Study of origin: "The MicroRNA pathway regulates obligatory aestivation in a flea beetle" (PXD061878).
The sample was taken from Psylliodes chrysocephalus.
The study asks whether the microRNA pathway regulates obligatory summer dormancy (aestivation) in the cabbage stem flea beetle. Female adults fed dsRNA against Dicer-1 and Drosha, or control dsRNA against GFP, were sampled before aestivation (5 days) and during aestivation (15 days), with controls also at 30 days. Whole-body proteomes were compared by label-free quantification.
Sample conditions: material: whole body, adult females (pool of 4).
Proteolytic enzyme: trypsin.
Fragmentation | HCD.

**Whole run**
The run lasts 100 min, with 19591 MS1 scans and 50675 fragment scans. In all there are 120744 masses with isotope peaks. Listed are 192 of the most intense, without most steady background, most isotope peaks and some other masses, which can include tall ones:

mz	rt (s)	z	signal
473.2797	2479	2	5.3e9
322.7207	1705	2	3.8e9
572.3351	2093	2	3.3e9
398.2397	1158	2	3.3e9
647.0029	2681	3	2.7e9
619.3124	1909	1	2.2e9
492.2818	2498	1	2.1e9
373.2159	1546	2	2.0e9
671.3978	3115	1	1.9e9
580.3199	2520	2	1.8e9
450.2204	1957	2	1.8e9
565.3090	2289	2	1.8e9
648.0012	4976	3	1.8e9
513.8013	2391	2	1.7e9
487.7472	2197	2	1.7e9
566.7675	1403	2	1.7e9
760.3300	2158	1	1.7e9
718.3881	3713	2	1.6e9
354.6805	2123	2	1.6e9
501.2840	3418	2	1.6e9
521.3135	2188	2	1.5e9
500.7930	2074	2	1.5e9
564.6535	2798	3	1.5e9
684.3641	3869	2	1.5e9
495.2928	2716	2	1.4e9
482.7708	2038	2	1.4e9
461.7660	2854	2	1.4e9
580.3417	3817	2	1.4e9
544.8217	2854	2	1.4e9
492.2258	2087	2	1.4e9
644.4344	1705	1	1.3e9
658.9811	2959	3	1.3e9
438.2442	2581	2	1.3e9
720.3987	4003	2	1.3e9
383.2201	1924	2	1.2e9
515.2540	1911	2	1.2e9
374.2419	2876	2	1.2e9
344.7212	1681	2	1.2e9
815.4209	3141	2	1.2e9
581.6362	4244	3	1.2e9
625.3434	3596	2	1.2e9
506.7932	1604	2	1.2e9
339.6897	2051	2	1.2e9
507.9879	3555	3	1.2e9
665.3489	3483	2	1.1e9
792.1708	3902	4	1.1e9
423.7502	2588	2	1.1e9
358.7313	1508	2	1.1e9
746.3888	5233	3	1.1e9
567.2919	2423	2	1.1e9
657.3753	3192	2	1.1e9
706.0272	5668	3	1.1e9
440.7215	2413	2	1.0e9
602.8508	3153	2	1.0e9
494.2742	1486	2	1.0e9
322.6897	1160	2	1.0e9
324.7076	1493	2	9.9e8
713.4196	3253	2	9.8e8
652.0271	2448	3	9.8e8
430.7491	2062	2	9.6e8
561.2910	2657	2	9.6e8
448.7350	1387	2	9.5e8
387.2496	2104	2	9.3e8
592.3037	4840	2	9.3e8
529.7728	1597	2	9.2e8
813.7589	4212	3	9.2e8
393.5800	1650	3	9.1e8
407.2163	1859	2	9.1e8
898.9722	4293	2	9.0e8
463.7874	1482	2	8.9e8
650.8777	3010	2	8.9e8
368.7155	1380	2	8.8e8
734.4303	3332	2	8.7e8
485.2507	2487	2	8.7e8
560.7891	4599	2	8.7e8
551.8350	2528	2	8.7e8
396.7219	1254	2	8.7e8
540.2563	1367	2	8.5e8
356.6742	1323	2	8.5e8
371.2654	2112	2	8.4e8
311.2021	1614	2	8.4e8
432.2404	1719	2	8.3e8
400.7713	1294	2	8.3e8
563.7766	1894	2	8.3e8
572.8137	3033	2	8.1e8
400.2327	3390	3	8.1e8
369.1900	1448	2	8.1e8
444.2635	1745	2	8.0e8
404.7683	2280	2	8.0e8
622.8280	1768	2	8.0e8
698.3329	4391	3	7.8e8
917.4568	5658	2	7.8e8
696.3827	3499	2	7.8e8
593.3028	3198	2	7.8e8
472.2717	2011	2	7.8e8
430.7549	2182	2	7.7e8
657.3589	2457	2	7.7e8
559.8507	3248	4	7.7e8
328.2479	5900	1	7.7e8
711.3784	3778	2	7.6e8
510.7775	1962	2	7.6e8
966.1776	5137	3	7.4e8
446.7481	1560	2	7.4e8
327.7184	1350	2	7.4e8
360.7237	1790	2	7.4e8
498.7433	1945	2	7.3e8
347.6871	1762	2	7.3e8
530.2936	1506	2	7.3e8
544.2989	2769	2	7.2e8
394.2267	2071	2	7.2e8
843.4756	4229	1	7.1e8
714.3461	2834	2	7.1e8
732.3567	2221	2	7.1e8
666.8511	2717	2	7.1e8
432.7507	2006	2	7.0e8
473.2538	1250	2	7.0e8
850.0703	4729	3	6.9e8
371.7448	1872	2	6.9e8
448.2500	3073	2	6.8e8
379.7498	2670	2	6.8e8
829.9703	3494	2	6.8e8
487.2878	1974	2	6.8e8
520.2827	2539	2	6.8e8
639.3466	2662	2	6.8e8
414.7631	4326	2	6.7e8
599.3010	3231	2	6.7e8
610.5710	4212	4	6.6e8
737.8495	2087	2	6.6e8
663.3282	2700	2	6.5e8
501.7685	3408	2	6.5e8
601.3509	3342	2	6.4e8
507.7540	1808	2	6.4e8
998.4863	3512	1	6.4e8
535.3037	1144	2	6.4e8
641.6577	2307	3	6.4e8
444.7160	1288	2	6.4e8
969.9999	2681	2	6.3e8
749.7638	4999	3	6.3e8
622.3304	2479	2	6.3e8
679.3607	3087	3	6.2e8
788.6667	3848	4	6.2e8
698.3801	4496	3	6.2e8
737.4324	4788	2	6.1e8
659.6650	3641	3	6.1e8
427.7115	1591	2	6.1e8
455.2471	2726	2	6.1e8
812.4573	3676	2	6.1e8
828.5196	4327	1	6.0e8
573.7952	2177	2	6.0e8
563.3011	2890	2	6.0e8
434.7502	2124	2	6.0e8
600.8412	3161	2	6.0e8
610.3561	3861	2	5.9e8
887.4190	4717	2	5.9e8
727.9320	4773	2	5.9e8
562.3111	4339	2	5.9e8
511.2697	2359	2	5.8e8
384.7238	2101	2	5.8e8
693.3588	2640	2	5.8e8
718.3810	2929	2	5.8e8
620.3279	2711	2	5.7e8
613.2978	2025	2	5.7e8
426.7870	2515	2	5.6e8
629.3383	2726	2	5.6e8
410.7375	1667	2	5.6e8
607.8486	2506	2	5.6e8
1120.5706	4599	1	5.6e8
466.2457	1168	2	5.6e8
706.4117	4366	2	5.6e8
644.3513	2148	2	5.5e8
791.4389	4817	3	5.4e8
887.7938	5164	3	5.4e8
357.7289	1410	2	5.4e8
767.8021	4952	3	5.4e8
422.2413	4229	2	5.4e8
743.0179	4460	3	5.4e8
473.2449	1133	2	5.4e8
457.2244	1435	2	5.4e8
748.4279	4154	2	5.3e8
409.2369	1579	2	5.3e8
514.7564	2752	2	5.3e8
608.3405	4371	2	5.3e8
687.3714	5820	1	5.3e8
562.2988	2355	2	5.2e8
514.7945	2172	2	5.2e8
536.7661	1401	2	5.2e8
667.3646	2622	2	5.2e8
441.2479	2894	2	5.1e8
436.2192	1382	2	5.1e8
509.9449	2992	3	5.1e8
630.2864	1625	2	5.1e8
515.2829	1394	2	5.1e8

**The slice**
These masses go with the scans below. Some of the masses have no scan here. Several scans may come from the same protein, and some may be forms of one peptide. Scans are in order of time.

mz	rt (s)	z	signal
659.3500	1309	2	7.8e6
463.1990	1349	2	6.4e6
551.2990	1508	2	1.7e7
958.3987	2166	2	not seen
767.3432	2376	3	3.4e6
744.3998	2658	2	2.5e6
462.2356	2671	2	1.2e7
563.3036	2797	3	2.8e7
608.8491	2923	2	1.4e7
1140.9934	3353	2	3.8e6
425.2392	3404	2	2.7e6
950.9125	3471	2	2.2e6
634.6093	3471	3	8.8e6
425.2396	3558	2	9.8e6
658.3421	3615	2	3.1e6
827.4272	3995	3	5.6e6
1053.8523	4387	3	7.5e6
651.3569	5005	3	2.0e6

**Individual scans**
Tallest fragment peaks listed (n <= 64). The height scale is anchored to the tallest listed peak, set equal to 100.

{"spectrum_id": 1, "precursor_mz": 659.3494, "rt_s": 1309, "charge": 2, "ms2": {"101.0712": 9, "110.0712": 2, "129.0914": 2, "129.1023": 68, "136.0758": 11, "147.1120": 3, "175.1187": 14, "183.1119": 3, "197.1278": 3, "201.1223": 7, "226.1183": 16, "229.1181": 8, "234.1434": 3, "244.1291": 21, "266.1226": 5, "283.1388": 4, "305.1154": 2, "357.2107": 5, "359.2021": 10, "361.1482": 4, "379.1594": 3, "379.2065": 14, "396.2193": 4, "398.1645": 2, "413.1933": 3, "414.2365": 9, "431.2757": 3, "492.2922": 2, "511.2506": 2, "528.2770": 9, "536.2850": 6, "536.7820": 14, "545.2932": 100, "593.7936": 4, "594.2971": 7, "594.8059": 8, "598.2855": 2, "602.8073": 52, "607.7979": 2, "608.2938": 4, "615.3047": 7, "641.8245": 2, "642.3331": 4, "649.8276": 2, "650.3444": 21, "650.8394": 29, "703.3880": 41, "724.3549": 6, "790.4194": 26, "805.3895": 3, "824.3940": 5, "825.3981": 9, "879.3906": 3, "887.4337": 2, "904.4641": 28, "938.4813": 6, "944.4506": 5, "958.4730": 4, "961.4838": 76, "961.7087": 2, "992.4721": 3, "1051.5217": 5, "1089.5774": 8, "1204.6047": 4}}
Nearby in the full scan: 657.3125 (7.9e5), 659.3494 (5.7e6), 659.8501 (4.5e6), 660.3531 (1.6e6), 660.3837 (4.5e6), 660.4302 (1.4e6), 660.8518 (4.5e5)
Possible sequences: {"KPVIGFNSDPSR with an M+1 precursor": "tentative, 50%"}
Peak assignments: 175.1187 -> y1, 359.2021 -> y3, 879.3906 -> y8, 992.4721 -> y9, 594.8059 -> y11^2, 528.2770 -> b10^2

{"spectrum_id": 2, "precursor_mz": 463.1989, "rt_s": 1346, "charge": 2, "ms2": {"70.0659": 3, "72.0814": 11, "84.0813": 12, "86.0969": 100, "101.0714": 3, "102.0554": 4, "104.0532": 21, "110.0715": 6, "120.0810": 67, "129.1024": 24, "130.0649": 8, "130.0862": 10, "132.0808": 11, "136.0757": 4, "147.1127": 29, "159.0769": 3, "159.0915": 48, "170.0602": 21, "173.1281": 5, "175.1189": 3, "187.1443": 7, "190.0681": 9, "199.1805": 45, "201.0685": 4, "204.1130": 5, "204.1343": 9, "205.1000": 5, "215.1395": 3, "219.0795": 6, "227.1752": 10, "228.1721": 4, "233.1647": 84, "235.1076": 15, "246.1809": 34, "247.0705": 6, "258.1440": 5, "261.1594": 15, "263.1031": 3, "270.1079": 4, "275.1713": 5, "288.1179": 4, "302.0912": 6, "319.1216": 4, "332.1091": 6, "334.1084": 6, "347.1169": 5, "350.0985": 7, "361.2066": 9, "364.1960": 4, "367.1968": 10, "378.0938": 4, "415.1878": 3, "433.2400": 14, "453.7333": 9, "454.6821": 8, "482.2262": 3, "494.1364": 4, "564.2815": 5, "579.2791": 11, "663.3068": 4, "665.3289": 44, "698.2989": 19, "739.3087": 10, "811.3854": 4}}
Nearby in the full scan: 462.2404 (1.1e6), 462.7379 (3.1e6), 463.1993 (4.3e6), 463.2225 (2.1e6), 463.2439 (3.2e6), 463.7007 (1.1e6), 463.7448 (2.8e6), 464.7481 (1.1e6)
Possible sequences: {"WC(cam)SMDVK": "confident, 99%"}
Peak assignments: 147.1127 -> y1, 246.1809 -> y2, 361.2066 -> y3, 579.2791 -> y5, 739.3087 -> y6, 347.1169 -> b2, 129.1024 -> y1-18, 130.0862 -> y1-17, 228.1721 -> y2-18, 319.1216 -> a2, 454.6821 -> parent-17^2, 334.1084 -> internal SMD, 494.1364 -> internal C(cam)SMD, 72.0814 -> immonium V, 84.0813 -> immonium K-17, 104.0532 -> immonium M, 159.0915 -> immonium W
Likely also present: LLTDDYGK (2+), giving 204.1343 -> y2, 227.1752 -> b2, 367.1968 -> y3, 482.2262 -> y4, 698.2989 -> y6, 811.3854 -> y7

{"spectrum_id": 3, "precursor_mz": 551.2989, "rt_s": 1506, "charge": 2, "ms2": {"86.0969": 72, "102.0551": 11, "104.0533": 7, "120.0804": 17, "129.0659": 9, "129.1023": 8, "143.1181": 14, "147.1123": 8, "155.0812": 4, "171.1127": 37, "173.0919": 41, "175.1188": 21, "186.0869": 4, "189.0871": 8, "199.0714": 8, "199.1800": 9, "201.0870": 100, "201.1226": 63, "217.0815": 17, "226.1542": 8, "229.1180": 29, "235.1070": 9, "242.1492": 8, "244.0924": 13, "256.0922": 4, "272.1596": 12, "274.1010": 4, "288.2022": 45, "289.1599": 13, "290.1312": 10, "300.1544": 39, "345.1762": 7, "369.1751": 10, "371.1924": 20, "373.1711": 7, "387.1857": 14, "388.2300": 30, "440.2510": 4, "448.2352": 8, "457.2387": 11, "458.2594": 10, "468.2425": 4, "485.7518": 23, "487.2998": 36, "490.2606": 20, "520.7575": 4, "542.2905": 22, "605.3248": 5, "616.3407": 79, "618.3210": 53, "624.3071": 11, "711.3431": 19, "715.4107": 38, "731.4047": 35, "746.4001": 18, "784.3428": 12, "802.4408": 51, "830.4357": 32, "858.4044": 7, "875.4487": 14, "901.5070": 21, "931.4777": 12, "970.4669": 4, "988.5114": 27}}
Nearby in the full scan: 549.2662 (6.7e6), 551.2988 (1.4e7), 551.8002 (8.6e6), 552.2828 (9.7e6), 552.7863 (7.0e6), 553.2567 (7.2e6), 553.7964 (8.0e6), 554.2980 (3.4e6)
Possible sequences: {"LGTDVEVVNR": "confident, 99%"}
Peak assignments: 175.1188 -> y1, 289.1599 -> y2, 388.2300 -> y3, 487.2998 -> y4, 616.3407 -> y5, 715.4107 -> y6, 830.4357 -> y7, 931.4777 -> y8, 988.5114 -> y9, 171.1127 -> b2, 272.1596 -> b3, 387.1857 -> b4, 457.2387 -> y8-18^2, 485.7518 -> y9-18^2, 369.1751 -> b4-18, 468.2425 -> b5-18, 143.1181 -> a2, 542.2905 -> parent-18^2, 256.0922 -> internal GTD-18, 274.1010 -> internal GTD, 373.1711 -> internal GTDV, 86.0969 -> immonium L/I, 102.0551 -> immonium E

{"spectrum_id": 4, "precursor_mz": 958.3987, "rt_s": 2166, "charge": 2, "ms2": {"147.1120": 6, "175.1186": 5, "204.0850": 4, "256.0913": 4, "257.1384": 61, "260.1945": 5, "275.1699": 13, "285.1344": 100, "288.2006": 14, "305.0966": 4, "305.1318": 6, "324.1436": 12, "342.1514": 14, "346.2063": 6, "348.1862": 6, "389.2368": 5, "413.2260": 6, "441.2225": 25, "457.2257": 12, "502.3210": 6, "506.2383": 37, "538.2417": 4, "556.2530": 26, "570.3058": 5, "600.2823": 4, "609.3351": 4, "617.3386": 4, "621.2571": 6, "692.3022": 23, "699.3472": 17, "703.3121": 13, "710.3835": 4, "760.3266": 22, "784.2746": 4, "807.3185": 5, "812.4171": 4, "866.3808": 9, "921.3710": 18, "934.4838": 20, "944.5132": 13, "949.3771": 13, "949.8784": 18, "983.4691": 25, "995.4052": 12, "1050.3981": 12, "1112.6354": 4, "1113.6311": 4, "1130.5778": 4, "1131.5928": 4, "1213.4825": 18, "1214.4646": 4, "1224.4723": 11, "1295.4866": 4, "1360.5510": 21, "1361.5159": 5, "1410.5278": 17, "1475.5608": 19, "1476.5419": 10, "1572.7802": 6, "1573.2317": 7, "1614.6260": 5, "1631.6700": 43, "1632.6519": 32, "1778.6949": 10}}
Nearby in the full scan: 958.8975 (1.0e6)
Possible sequences: {"HFGVDFYENDADC(cam)AQK": "confident, 99%"}
Peak assignments: 147.1120 -> y1, 275.1699 -> y2, 346.2063 -> y3, 506.2383 -> y4, 621.2571 -> y5, 692.3022 -> y6, 807.3185 -> y7, 921.3710 -> y8, 1050.3981 -> y9, 1213.4825 -> y10, 1360.5510 -> y11, 1475.5608 -> y12, 1631.6700 -> y14, 285.1344 -> b2, 342.1514 -> b3, 441.2225 -> b4, 556.2530 -> b5, 703.3121 -> b6, 866.3808 -> b7, 1224.4723 -> b10, 1614.6260 -> y14-17, 324.1436 -> b3-18, 538.2417 -> b5-18, 257.1384 -> a2, 413.2260 -> a4, 949.3771 -> parent-18^2, 949.8784 -> parent-17^2

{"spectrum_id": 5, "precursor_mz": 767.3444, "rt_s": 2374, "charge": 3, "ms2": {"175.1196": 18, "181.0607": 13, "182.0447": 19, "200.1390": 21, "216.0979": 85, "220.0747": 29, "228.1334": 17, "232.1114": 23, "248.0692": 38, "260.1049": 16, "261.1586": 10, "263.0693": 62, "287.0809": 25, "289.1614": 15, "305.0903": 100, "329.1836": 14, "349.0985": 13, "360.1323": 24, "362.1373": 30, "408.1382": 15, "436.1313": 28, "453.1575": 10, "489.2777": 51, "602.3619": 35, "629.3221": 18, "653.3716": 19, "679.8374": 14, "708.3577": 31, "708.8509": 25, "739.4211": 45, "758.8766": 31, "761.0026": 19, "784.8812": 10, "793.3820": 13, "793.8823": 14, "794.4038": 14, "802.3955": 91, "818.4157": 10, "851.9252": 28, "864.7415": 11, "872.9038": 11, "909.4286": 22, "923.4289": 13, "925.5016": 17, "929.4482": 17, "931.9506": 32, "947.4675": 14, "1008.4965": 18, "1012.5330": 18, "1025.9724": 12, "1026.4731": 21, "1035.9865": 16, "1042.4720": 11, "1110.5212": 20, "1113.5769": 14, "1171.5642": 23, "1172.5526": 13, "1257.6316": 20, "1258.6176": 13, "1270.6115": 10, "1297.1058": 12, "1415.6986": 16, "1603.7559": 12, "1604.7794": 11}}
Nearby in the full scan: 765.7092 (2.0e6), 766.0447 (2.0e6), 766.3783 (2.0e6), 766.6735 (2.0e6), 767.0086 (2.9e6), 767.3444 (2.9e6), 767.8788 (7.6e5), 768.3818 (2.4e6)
Possible sequences: {"C(cam)SGMC(cam)VSTGTGSTSWHLSINR with an M+2 precursor": "confident, 99%"}
Peak assignments: 175.1196 -> y1, 289.1614 -> y2, 489.2777 -> y4, 602.3619 -> y5, 739.4211 -> y6, 925.5016 -> y7, 1012.5330 -> y8, 1113.5769 -> y9, 1257.6316 -> y11, 629.3221 -> y11^2, 679.8374 -> y12^2, 1415.6986 -> y13, 708.3577 -> y13^2, 758.8766 -> y14^2, 802.3955 -> y15^2, 851.9252 -> y16^2, 931.9506 -> y17^2, 1025.9724 -> y19^2, 248.0692 -> b2, 305.0903 -> b3, 436.1313 -> b4, 793.3820 -> y15-18^2, 793.8823 -> y15-17^2, 923.4289 -> y17-17^2, 287.0809 -> b3-18, 220.0747 -> a2, 408.1382 -> a4, 761.0026 -> parent-17^3, 200.1390 -> internal IN-28, 216.0979 -> internal GTG, 228.1334 -> internal IN, 232.1114 -> internal C(cam)V-28, 260.1049 -> internal C(cam)V, 349.0985 -> internal GMC(cam), 1026.4731 -> y19^2 isotope

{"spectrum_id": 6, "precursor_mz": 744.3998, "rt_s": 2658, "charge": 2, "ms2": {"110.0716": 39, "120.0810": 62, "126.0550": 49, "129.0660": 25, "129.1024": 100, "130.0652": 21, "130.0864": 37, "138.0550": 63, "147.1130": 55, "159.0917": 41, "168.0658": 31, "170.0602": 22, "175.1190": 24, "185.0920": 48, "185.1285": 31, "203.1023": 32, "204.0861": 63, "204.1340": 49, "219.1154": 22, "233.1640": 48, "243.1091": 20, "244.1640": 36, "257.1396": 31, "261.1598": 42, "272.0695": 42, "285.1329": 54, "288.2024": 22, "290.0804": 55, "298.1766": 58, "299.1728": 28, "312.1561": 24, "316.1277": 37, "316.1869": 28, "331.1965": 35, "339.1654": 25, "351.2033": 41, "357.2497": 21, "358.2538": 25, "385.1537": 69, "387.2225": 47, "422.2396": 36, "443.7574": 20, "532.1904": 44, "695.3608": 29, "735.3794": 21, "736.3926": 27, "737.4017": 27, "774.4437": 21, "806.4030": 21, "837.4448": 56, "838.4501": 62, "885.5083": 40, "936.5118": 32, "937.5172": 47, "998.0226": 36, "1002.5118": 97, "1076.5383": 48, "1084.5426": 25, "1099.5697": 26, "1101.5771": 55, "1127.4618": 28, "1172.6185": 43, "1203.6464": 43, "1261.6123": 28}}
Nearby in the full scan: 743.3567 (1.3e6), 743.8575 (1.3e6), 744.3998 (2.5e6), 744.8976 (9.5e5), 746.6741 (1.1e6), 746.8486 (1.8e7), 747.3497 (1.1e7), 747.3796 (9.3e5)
Possible sequences: {"TTLAVSENDILSPK": "confident, 99%"}
Peak assignments: 147.1130 -> y1, 244.1640 -> y2, 331.1965 -> y3, 1002.5118 -> y9, 1101.5771 -> y10, 1172.6185 -> y11, 203.1023 -> b2, 316.1869 -> b3, 387.2225 -> b4, 129.1024 -> y1-18, 130.0864 -> y1-17, 1084.5426 -> y10-17, 185.0920 -> b2-18, 298.1766 -> b3-18

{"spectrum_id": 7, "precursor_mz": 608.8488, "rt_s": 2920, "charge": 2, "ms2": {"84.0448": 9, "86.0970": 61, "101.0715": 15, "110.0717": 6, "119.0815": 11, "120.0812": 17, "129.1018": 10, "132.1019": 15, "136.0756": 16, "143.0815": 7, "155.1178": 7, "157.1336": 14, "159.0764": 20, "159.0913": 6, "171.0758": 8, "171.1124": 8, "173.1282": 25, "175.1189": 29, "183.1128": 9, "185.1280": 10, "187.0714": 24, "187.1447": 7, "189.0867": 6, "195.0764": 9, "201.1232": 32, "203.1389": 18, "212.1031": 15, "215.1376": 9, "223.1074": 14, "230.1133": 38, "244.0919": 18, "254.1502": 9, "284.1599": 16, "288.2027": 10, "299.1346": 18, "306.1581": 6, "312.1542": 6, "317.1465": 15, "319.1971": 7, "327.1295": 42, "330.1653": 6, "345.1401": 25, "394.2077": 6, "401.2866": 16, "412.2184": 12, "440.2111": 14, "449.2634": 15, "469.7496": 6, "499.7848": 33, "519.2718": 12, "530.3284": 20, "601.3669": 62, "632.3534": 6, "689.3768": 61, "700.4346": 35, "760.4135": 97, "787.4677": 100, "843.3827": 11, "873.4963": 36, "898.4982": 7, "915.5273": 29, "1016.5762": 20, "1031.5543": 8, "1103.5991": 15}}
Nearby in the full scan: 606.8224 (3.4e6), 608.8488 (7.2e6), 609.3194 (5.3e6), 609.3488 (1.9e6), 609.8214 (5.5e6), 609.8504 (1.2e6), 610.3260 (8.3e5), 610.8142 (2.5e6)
Possible sequences: {"LSTQSVAELLR": "confident, 99%"}
Peak assignments: 175.1189 -> y1, 288.2027 -> y2, 401.2866 -> y3, 530.3284 -> y4, 601.3669 -> y5, 700.4346 -> y6, 787.4677 -> y7, 915.5273 -> y8, 1016.5762 -> y9, 1103.5991 -> y10, 201.1232 -> b2, 898.4982 -> y8-17, 449.2634 -> y8-18^2, 499.7848 -> y9-18^2, 183.1128 -> b2-18, 284.1599 -> b3-18, 412.2184 -> b4-18, 173.1282 -> a2, 171.0758 -> internal ST-18, 171.1124 -> internal VA, 189.0867 -> internal ST, 212.1031 -> internal TQ-18, 230.1133 -> internal TQ, 299.1346 -> internal STQ-18, 317.1465 -> internal STQ, 84.0448 -> immonium E-18, 86.0970 -> immonium L/I, 101.0715 -> immonium Q

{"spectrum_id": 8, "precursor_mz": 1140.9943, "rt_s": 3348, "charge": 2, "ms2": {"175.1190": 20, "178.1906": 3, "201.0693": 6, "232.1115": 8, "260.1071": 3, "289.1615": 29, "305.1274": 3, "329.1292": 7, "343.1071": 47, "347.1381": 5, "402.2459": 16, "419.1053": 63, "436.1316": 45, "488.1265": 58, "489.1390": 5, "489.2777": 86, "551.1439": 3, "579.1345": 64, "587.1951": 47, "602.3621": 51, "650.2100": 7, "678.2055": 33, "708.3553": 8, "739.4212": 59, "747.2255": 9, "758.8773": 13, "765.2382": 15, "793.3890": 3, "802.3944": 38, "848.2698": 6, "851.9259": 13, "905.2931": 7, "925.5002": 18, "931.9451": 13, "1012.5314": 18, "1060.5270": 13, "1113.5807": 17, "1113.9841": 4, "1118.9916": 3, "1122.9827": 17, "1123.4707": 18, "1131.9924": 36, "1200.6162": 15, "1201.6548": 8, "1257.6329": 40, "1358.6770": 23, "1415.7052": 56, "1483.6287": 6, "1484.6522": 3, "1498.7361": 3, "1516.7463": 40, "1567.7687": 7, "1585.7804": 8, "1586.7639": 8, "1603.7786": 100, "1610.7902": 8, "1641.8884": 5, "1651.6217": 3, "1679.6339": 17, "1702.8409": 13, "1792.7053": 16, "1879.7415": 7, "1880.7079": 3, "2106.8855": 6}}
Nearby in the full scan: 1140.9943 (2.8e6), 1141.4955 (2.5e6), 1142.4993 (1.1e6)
Possible sequences: {"C(pyrocam)SGMC(cam)VSTGTGSTSWHLSINR": "leaning, 70%"}
Peak assignments: 175.1190 -> y1, 289.1615 -> y2, 402.2459 -> y3, 489.2777 -> y4, 602.3621 -> y5, 739.4212 -> y6, 925.5002 -> y7, 1012.5314 -> y8, 1113.5807 -> y9, 1200.6162 -> y10, 1257.6329 -> y11, 1358.6770 -> y12, 1415.7052 -> y13, 708.3553 -> y13^2, 1516.7463 -> y14, 758.8773 -> y14^2, 1603.7786 -> y15, 802.3944 -> y15^2, 1702.8409 -> y16, 851.9259 -> y16^2, 931.9451 -> y17^2, 419.1053 -> b4, 579.1345 -> b5, 678.2055 -> b6, 765.2382 -> b7, 1679.6339 -> b16, 1792.7053 -> b17, 1879.7415 -> b18, 2106.8855 -> b20, 1498.7361 -> y14-18, 1585.7804 -> y15-18, 1586.7639 -> y15-17, 793.3890 -> y15-18^2, 747.2255 -> b7-18, 848.2698 -> b8-18, 905.2931 -> b9-18, 551.1439 -> a5, 650.2100 -> a6, 1651.6217 -> a16, 1131.9924 -> parent-18^2, 232.1115 -> internal C(cam)V-28, 260.1071 -> internal C(cam)V, 329.1292 -> internal C(cam)VS-18, 347.1381 -> internal C(cam)VS, 436.1316 -> internal SGMC(cam)

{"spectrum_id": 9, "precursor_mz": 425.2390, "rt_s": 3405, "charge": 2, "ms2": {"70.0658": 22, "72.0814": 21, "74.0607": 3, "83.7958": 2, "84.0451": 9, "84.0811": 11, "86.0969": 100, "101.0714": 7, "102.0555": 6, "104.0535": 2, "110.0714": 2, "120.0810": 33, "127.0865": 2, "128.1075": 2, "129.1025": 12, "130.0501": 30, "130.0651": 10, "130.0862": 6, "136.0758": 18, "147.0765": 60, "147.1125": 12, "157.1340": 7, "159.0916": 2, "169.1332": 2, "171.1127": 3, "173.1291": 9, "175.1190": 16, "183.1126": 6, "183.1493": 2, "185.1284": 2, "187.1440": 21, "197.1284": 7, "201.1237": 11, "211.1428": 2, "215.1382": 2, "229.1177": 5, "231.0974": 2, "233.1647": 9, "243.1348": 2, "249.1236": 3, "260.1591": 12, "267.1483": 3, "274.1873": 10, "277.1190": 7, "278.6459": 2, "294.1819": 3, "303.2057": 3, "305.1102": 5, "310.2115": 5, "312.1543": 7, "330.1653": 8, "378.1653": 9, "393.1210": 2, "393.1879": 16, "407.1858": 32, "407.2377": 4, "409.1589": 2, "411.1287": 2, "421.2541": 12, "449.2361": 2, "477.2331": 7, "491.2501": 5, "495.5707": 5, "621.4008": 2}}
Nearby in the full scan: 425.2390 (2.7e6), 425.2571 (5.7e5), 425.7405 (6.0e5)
Possible sequences: {"VTEFLLQ": "fairly confident, 95%"}
Peak assignments: 147.0765 -> y1, 260.1591 -> y2, 201.1237 -> b2, 330.1653 -> b3, 477.2331 -> b4, 130.0501 -> y1-17, 243.1348 -> y2-17, 183.1126 -> b2-18, 312.1543 -> b3-18, 173.1291 -> a2, 449.2361 -> a4, 231.0974 -> internal TE, 249.1236 -> internal EF-28, 277.1190 -> internal EF, 378.1653 -> internal TEF, 491.2501 -> internal TEFL, 72.0814 -> immonium V, 74.0607 -> immonium T, 84.0451 -> immonium E-18, 86.0969 -> immonium L/I, 101.0714 -> immonium Q, 102.0555 -> immonium E, 120.0810 -> immonium F

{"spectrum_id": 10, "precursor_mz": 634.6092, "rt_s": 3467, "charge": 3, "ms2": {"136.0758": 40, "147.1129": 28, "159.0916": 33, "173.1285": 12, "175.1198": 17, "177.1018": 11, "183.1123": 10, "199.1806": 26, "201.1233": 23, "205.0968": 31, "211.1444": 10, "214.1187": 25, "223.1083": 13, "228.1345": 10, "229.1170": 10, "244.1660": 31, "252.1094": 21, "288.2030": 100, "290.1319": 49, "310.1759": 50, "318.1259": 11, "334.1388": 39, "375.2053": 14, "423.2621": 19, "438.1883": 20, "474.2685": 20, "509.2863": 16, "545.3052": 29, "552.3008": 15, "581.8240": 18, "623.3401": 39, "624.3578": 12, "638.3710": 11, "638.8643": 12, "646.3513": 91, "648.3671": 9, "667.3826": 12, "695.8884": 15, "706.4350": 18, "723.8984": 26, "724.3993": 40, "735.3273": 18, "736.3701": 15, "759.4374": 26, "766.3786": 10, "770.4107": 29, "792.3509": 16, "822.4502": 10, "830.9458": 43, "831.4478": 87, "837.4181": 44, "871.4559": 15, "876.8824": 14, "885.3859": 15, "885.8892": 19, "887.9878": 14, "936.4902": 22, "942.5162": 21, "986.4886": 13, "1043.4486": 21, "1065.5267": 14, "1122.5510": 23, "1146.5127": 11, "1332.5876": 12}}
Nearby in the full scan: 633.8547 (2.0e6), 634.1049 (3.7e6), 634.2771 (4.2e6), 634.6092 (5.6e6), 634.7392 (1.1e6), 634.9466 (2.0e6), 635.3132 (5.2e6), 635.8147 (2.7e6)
Possible sequences: {"MWNHWC(cam)DTFAEIYK with an M+1 precursor": "confident, 99%"}
Peak assignments: 147.1129 -> y1, 310.1759 -> y2, 423.2621 -> y3, 552.3008 -> y4, 623.3401 -> y5, 770.4107 -> y6, 871.4559 -> y7, 986.4886 -> y8, 1146.5127 -> y9, 1332.5876 -> y10, 735.3273 -> y11^2, 792.3509 -> y12^2, 885.3859 -> y13^2, 318.1259 -> b2, 876.8824 -> y13-17^2, 290.1319 -> a2, 438.1883 -> internal WNH, 136.0758 -> immonium Y, 159.0916 -> immonium W, 885.8892 -> y13^2 isotope

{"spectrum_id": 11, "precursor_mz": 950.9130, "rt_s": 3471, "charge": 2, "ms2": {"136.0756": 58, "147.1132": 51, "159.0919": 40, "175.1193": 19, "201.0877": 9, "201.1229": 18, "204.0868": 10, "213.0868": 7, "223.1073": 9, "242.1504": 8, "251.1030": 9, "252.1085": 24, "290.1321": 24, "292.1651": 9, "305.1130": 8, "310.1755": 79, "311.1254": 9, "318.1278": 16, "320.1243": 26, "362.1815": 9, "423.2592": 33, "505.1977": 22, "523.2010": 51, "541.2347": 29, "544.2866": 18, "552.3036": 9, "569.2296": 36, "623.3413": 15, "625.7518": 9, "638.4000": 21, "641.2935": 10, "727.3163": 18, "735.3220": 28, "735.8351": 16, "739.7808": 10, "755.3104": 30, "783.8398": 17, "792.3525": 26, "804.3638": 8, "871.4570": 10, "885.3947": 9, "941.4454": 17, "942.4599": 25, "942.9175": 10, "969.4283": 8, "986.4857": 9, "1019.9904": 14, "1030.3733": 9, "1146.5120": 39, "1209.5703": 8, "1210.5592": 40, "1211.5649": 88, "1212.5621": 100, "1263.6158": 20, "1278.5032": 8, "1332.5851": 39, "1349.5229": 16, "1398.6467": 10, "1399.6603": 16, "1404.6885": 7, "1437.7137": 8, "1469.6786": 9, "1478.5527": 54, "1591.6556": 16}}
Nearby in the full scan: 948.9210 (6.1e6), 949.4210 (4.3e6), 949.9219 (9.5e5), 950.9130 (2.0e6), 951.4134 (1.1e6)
Possible sequences: {"MWNHWC(cam)DTFAEIYK": "confident, 99%"}
Peak assignments: 147.1132 -> y1, 310.1755 -> y2, 423.2592 -> y3, 552.3036 -> y4, 623.3413 -> y5, 871.4570 -> y7, 986.4857 -> y8, 1146.5120 -> y9, 1332.5851 -> y10, 1469.6786 -> y11, 735.3220 -> y11^2, 792.3525 -> y12^2, 885.3947 -> y13^2, 318.1278 -> b2, 569.2296 -> b4, 755.3104 -> b5, 1030.3733 -> b7, 1278.5032 -> b9, 1349.5229 -> b10, 1478.5527 -> b11, 739.7808 -> b11^2, 1591.6556 -> b12, 292.1651 -> y2-18, 783.8398 -> y12-17^2, 290.1321 -> a2, 541.2347 -> a4, 727.3163 -> a5, 201.0877 -> internal AE, 252.1085 -> internal NH, 136.0756 -> immonium Y, 159.0919 -> immonium W

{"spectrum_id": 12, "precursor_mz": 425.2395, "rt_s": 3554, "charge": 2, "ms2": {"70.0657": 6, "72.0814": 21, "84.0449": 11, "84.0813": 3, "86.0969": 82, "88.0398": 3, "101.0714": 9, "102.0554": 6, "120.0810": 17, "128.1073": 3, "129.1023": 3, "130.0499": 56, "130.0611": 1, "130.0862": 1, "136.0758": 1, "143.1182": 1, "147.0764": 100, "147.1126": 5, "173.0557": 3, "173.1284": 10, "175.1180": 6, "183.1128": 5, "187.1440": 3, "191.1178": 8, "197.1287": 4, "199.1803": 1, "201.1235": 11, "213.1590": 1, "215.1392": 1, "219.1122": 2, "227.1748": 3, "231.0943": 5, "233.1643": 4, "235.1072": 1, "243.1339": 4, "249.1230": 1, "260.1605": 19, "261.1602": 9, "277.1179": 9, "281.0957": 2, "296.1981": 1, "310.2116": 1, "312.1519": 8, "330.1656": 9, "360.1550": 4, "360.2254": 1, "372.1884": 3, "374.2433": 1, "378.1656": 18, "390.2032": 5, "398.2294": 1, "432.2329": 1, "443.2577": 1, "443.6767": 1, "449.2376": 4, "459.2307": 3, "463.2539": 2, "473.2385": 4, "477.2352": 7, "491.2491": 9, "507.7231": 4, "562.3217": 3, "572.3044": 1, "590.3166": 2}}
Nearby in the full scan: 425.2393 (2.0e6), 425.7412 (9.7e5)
The same precursor as scan 9, but 2 min later. The peaks in common include that scan's b2, b3, b4, y1 and y2.
Possible sequences: {"VTEFLLQ": "fairly confident, 95%"}
Peak assignments: 147.0764 -> y1, 260.1605 -> y2, 201.1235 -> b2, 330.1656 -> b3, 477.2352 -> b4, 590.3166 -> b5, 130.0499 -> y1-17, 243.1339 -> y2-17, 183.1128 -> b2-18, 312.1519 -> b3-18, 572.3044 -> b5-18, 173.1284 -> a2, 449.2376 -> a4, 562.3217 -> a5, 199.1803 -> internal LL-28, 227.1748 -> internal LL, 233.1643 -> internal FL-28, 249.1230 -> internal EF-28, 261.1602 -> internal FL, 277.1179 -> internal EF, 360.1550 -> internal TEF-18, 374.2433 -> internal FLL, 378.1656 -> internal TEF, 390.2032 -> internal EFL, 491.2491 -> internal TEFL, 72.0814 -> immonium V, 84.0449 -> immonium E-18, 86.0969 -> immonium L/I, 101.0714 -> immonium Q, 102.0554 -> immonium E, 120.0810 -> immonium F

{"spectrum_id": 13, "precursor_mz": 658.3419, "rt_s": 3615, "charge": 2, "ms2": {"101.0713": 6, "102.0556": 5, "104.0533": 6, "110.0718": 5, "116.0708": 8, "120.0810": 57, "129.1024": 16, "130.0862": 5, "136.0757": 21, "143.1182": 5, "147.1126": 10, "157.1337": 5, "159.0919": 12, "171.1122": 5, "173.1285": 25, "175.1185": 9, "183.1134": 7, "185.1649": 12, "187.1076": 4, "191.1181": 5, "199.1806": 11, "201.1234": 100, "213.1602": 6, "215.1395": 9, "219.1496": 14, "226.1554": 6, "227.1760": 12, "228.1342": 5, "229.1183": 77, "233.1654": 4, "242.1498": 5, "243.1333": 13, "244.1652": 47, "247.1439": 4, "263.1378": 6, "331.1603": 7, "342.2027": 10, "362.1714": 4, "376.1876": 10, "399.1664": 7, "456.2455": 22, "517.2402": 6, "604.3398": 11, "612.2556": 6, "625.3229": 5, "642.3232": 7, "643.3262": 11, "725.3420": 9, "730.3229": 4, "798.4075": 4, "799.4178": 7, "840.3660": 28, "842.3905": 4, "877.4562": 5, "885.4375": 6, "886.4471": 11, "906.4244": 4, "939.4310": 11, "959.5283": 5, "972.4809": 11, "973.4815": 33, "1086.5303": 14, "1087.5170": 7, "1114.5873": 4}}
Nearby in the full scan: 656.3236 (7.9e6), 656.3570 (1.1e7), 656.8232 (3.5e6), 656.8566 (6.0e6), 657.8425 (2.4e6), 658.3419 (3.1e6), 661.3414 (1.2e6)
Possible sequences: {"DLISSGVWPDPK with an M+2 precursor": "confident, 99%"}
Peak assignments: 147.1126 -> y1, 244.1652 -> y2, 456.2455 -> y4, 642.3232 -> y5, 798.4075 -> y7, 885.4375 -> y8, 972.4809 -> y9, 229.1183 -> b2, 342.2027 -> b3, 129.1024 -> y1-18, 130.0862 -> y1-17, 226.1554 -> y2-18, 201.1234 -> a2, 331.1603 -> internal SSGV, 399.1664 -> internal WPD, 159.0919 -> immonium W, 643.3262 -> y5 isotope, 799.4178 -> y7 isotope, 886.4471 -> y8 isotope, 973.4815 -> y9 isotope

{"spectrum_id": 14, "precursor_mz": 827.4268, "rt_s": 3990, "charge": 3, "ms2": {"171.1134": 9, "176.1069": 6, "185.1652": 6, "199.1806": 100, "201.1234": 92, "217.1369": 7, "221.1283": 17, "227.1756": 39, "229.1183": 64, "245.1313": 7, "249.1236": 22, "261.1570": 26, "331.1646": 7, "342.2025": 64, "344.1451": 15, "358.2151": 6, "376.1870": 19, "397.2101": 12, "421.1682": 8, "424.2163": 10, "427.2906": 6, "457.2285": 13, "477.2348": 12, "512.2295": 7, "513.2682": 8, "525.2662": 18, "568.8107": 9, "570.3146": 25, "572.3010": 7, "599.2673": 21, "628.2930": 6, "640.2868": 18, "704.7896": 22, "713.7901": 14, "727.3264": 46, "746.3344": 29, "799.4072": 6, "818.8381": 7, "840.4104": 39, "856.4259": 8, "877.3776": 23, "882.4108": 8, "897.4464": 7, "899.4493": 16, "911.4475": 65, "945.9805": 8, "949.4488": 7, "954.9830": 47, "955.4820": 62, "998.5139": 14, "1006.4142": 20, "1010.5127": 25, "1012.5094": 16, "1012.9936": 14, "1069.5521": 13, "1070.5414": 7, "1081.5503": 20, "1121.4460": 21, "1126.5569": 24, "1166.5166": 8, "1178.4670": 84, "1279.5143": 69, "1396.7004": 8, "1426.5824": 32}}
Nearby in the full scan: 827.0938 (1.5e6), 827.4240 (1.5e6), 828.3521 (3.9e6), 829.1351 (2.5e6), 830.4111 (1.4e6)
Possible sequences: {"LIDLDPTEGKDSLAVALSDTYNK with an M+2 precursor": "confident, 99%"}
Peak assignments: 261.1570 -> y2, 424.2163 -> y3, 525.2662 -> y4, 640.2868 -> y5, 727.3264 -> y6, 840.4104 -> y7, 911.4475 -> y8, 1010.5127 -> y9, 1081.5503 -> y10, 1396.7004 -> y13, 954.9830 -> y18^2, 1012.5094 -> y19^2, 1126.5569 -> y21^2, 227.1756 -> b2, 342.2025 -> b3, 570.3146 -> b5, 897.4464 -> b8, 945.9805 -> y18-18^2, 199.1806 -> a2, 171.1134 -> internal AV, 201.1234 -> internal SL, 229.1183 -> internal ID, 344.1451 -> internal DLD, 457.2285 -> internal IDLD, 513.2682 -> internal PTEGK, 628.2930 -> internal PTEGKD, 955.4820 -> y18^2 isotope

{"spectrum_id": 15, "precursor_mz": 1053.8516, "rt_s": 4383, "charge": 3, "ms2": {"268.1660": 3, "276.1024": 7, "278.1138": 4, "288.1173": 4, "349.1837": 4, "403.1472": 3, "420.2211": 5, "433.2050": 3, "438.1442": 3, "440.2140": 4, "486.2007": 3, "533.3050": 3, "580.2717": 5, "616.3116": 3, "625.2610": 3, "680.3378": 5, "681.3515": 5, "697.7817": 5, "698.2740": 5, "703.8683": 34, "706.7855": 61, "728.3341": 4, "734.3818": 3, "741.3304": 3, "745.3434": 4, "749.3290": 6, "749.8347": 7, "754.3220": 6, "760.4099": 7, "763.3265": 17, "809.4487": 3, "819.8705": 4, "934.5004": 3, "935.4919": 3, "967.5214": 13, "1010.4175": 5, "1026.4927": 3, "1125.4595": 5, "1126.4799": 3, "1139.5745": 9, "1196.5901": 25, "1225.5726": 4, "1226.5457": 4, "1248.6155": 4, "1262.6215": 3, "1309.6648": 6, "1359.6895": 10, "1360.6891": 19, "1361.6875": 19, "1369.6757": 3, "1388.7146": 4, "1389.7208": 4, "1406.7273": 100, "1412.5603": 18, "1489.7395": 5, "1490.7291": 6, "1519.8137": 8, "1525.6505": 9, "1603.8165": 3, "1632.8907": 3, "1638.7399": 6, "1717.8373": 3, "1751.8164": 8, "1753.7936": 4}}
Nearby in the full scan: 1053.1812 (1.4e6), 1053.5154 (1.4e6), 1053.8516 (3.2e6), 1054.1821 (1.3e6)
Possible sequences: {"YNC(cam)TEDKVDTADIIIPIGGDGTYLLASSR with an M+2 precursor": "confident, 99%"}
Peak assignments: 349.1837 -> y3, 420.2211 -> y4, 533.3050 -> y5, 809.4487 -> y7, 967.5214 -> y9, 1139.5745 -> y11, 1196.5901 -> y12, 1309.6648 -> y13, 1406.7273 -> y14, 703.8683 -> y14^2, 1519.8137 -> y15, 760.4099 -> y15^2, 1632.8907 -> y16, 278.1138 -> b2, 438.1442 -> b3, 1010.4175 -> b8, 1125.4595 -> b9, 1412.5603 -> b12, 706.7855 -> b12^2, 1525.6505 -> b13, 763.3265 -> b13^2, 1638.7399 -> b14, 819.8705 -> b14^2, 1751.8164 -> b15, 1369.6757 -> b25^2, 1388.7146 -> y14-18, 697.7817 -> b12-18^2, 698.2740 -> b12-17^2, 754.3220 -> b13-18^2, 268.1660 -> internal PIG, 288.1173 -> internal DTA, 403.1472 -> internal DTAD, 440.2140 -> internal PIGGD, 1389.7208 -> y14-18 isotope

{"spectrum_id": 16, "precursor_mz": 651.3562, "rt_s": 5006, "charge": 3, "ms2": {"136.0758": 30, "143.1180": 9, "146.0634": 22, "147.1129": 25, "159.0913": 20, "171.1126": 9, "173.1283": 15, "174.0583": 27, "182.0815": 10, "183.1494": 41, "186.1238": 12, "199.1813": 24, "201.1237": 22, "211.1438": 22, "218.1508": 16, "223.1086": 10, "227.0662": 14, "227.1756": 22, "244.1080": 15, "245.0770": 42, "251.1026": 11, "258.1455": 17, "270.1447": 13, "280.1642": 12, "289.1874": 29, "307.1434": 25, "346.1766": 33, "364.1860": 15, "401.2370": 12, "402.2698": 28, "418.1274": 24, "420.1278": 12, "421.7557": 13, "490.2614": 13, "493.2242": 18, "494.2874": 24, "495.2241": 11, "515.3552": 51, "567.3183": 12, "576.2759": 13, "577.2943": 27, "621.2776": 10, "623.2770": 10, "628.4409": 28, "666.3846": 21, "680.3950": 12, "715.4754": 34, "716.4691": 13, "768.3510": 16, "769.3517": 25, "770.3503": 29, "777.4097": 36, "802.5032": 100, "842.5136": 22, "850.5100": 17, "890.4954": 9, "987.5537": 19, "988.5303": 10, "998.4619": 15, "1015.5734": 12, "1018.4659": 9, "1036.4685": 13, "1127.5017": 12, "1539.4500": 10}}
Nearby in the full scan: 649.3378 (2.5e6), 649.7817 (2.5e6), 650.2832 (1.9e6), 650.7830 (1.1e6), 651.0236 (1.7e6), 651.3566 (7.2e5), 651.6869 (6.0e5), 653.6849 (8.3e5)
Possible sequences: {"YSLLGWSDGGISSIILAAK with an M+1 precursor": "confident, 99%"}
Peak assignments: 147.1129 -> y1, 218.1508 -> y2, 289.1874 -> y3, 402.2698 -> y4, 515.3552 -> y5, 628.4409 -> y6, 715.4754 -> y7, 802.5032 -> y8, 251.1026 -> b2, 364.1860 -> b3, 1036.4685 -> b10, 201.1237 -> y2-17, 346.1766 -> b3-18, 1018.4659 -> b10-18, 223.1086 -> a2, 258.1455 -> internal GIS, 401.2370 -> internal ISSI, 136.0758 -> immonium Y, 159.0913 -> immonium W

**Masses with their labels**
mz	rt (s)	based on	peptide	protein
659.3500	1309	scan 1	KPVIGFNSDPSR with an M+1 precursor (uncertain)	NAD(+) kinase (A0A9P0DDV8), if the peptide is right
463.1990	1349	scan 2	WC(cam)SMDVK	NAD(+) kinase (A0A9P0DDV8)
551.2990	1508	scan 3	LGTDVEVVNR	NAD(+) kinase (A0A9P0DDV8)
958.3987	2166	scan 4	HFGVDFYENDADC(cam)AQK	AB hydrolase-1 domain-containing protein (A0A9P0D9W1)
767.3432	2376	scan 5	C(cam)SGMC(cam)VSTGTGSTSWHLSINR with an M+2 precursor	NAD(+) kinase (A0A9P0DDV8)
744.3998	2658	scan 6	TTLAVSENDILSPK	NAD(+) kinase (A0A9P0DDV8)
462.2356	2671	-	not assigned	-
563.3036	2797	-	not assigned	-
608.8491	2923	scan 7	LSTQSVAELLR	NAD(+) kinase (A0A9P0DDV8)
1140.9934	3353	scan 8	C(pyrocam)SGMC(cam)VSTGTGSTSWHLSINR (uncertain)	NAD(+) kinase (A0A9P0DDV8), if the peptide is right
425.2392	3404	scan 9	VTEFLLQ	AB hydrolase-1 domain-containing protein (A0A9P0D9W1)
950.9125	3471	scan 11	MWNHWC(cam)DTFAEIYK	AB hydrolase-1 domain-containing protein (A0A9P0D9W1)
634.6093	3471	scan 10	MWNHWC(cam)DTFAEIYK with an M+1 precursor	AB hydrolase-1 domain-containing protein (A0A9P0D9W1)
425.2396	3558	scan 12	VTEFLLQ	AB hydrolase-1 domain-containing protein (A0A9P0D9W1)
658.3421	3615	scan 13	DLISSGVWPDPK with an M+2 precursor	NAD(+) kinase (A0A9P0DDV8)
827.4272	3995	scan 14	LIDLDPTEGKDSLAVALSDTYNK with an M+2 precursor	NAD(+) kinase (A0A9P0DDV8)
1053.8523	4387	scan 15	YNC(cam)TEDKVDTADIIIPIGGDGTYLLASSR with an M+2 precursor	NAD(+) kinase (A0A9P0DDV8)
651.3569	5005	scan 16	YSLLGWSDGGISSIILAAK with an M+1 precursor	AB hydrolase-1 domain-containing protein (A0A9P0D9W1)

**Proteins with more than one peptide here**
- Scans 2, 3, 5, 6, 7, 13, 14 and 15: 8 peptides of NAD(+) kinase (PSYICH_LOCUS14739, A0A9P0DDV8). These scans cover residues 97-135, 162-168, 189-202, 259-313 and 330-341 of its 396 residues. Scans 1 and 8 may belong here too.
- Scans 4, 9, 10, 11, 12 and 16: 4 peptides of AB hydrolase-1 domain-containing protein (PSYICH_LOCUS13468, A0A9P0D9W1). These scans cover residues 100-115, 125-143, 197-210 and 277-283 of its 283 residues.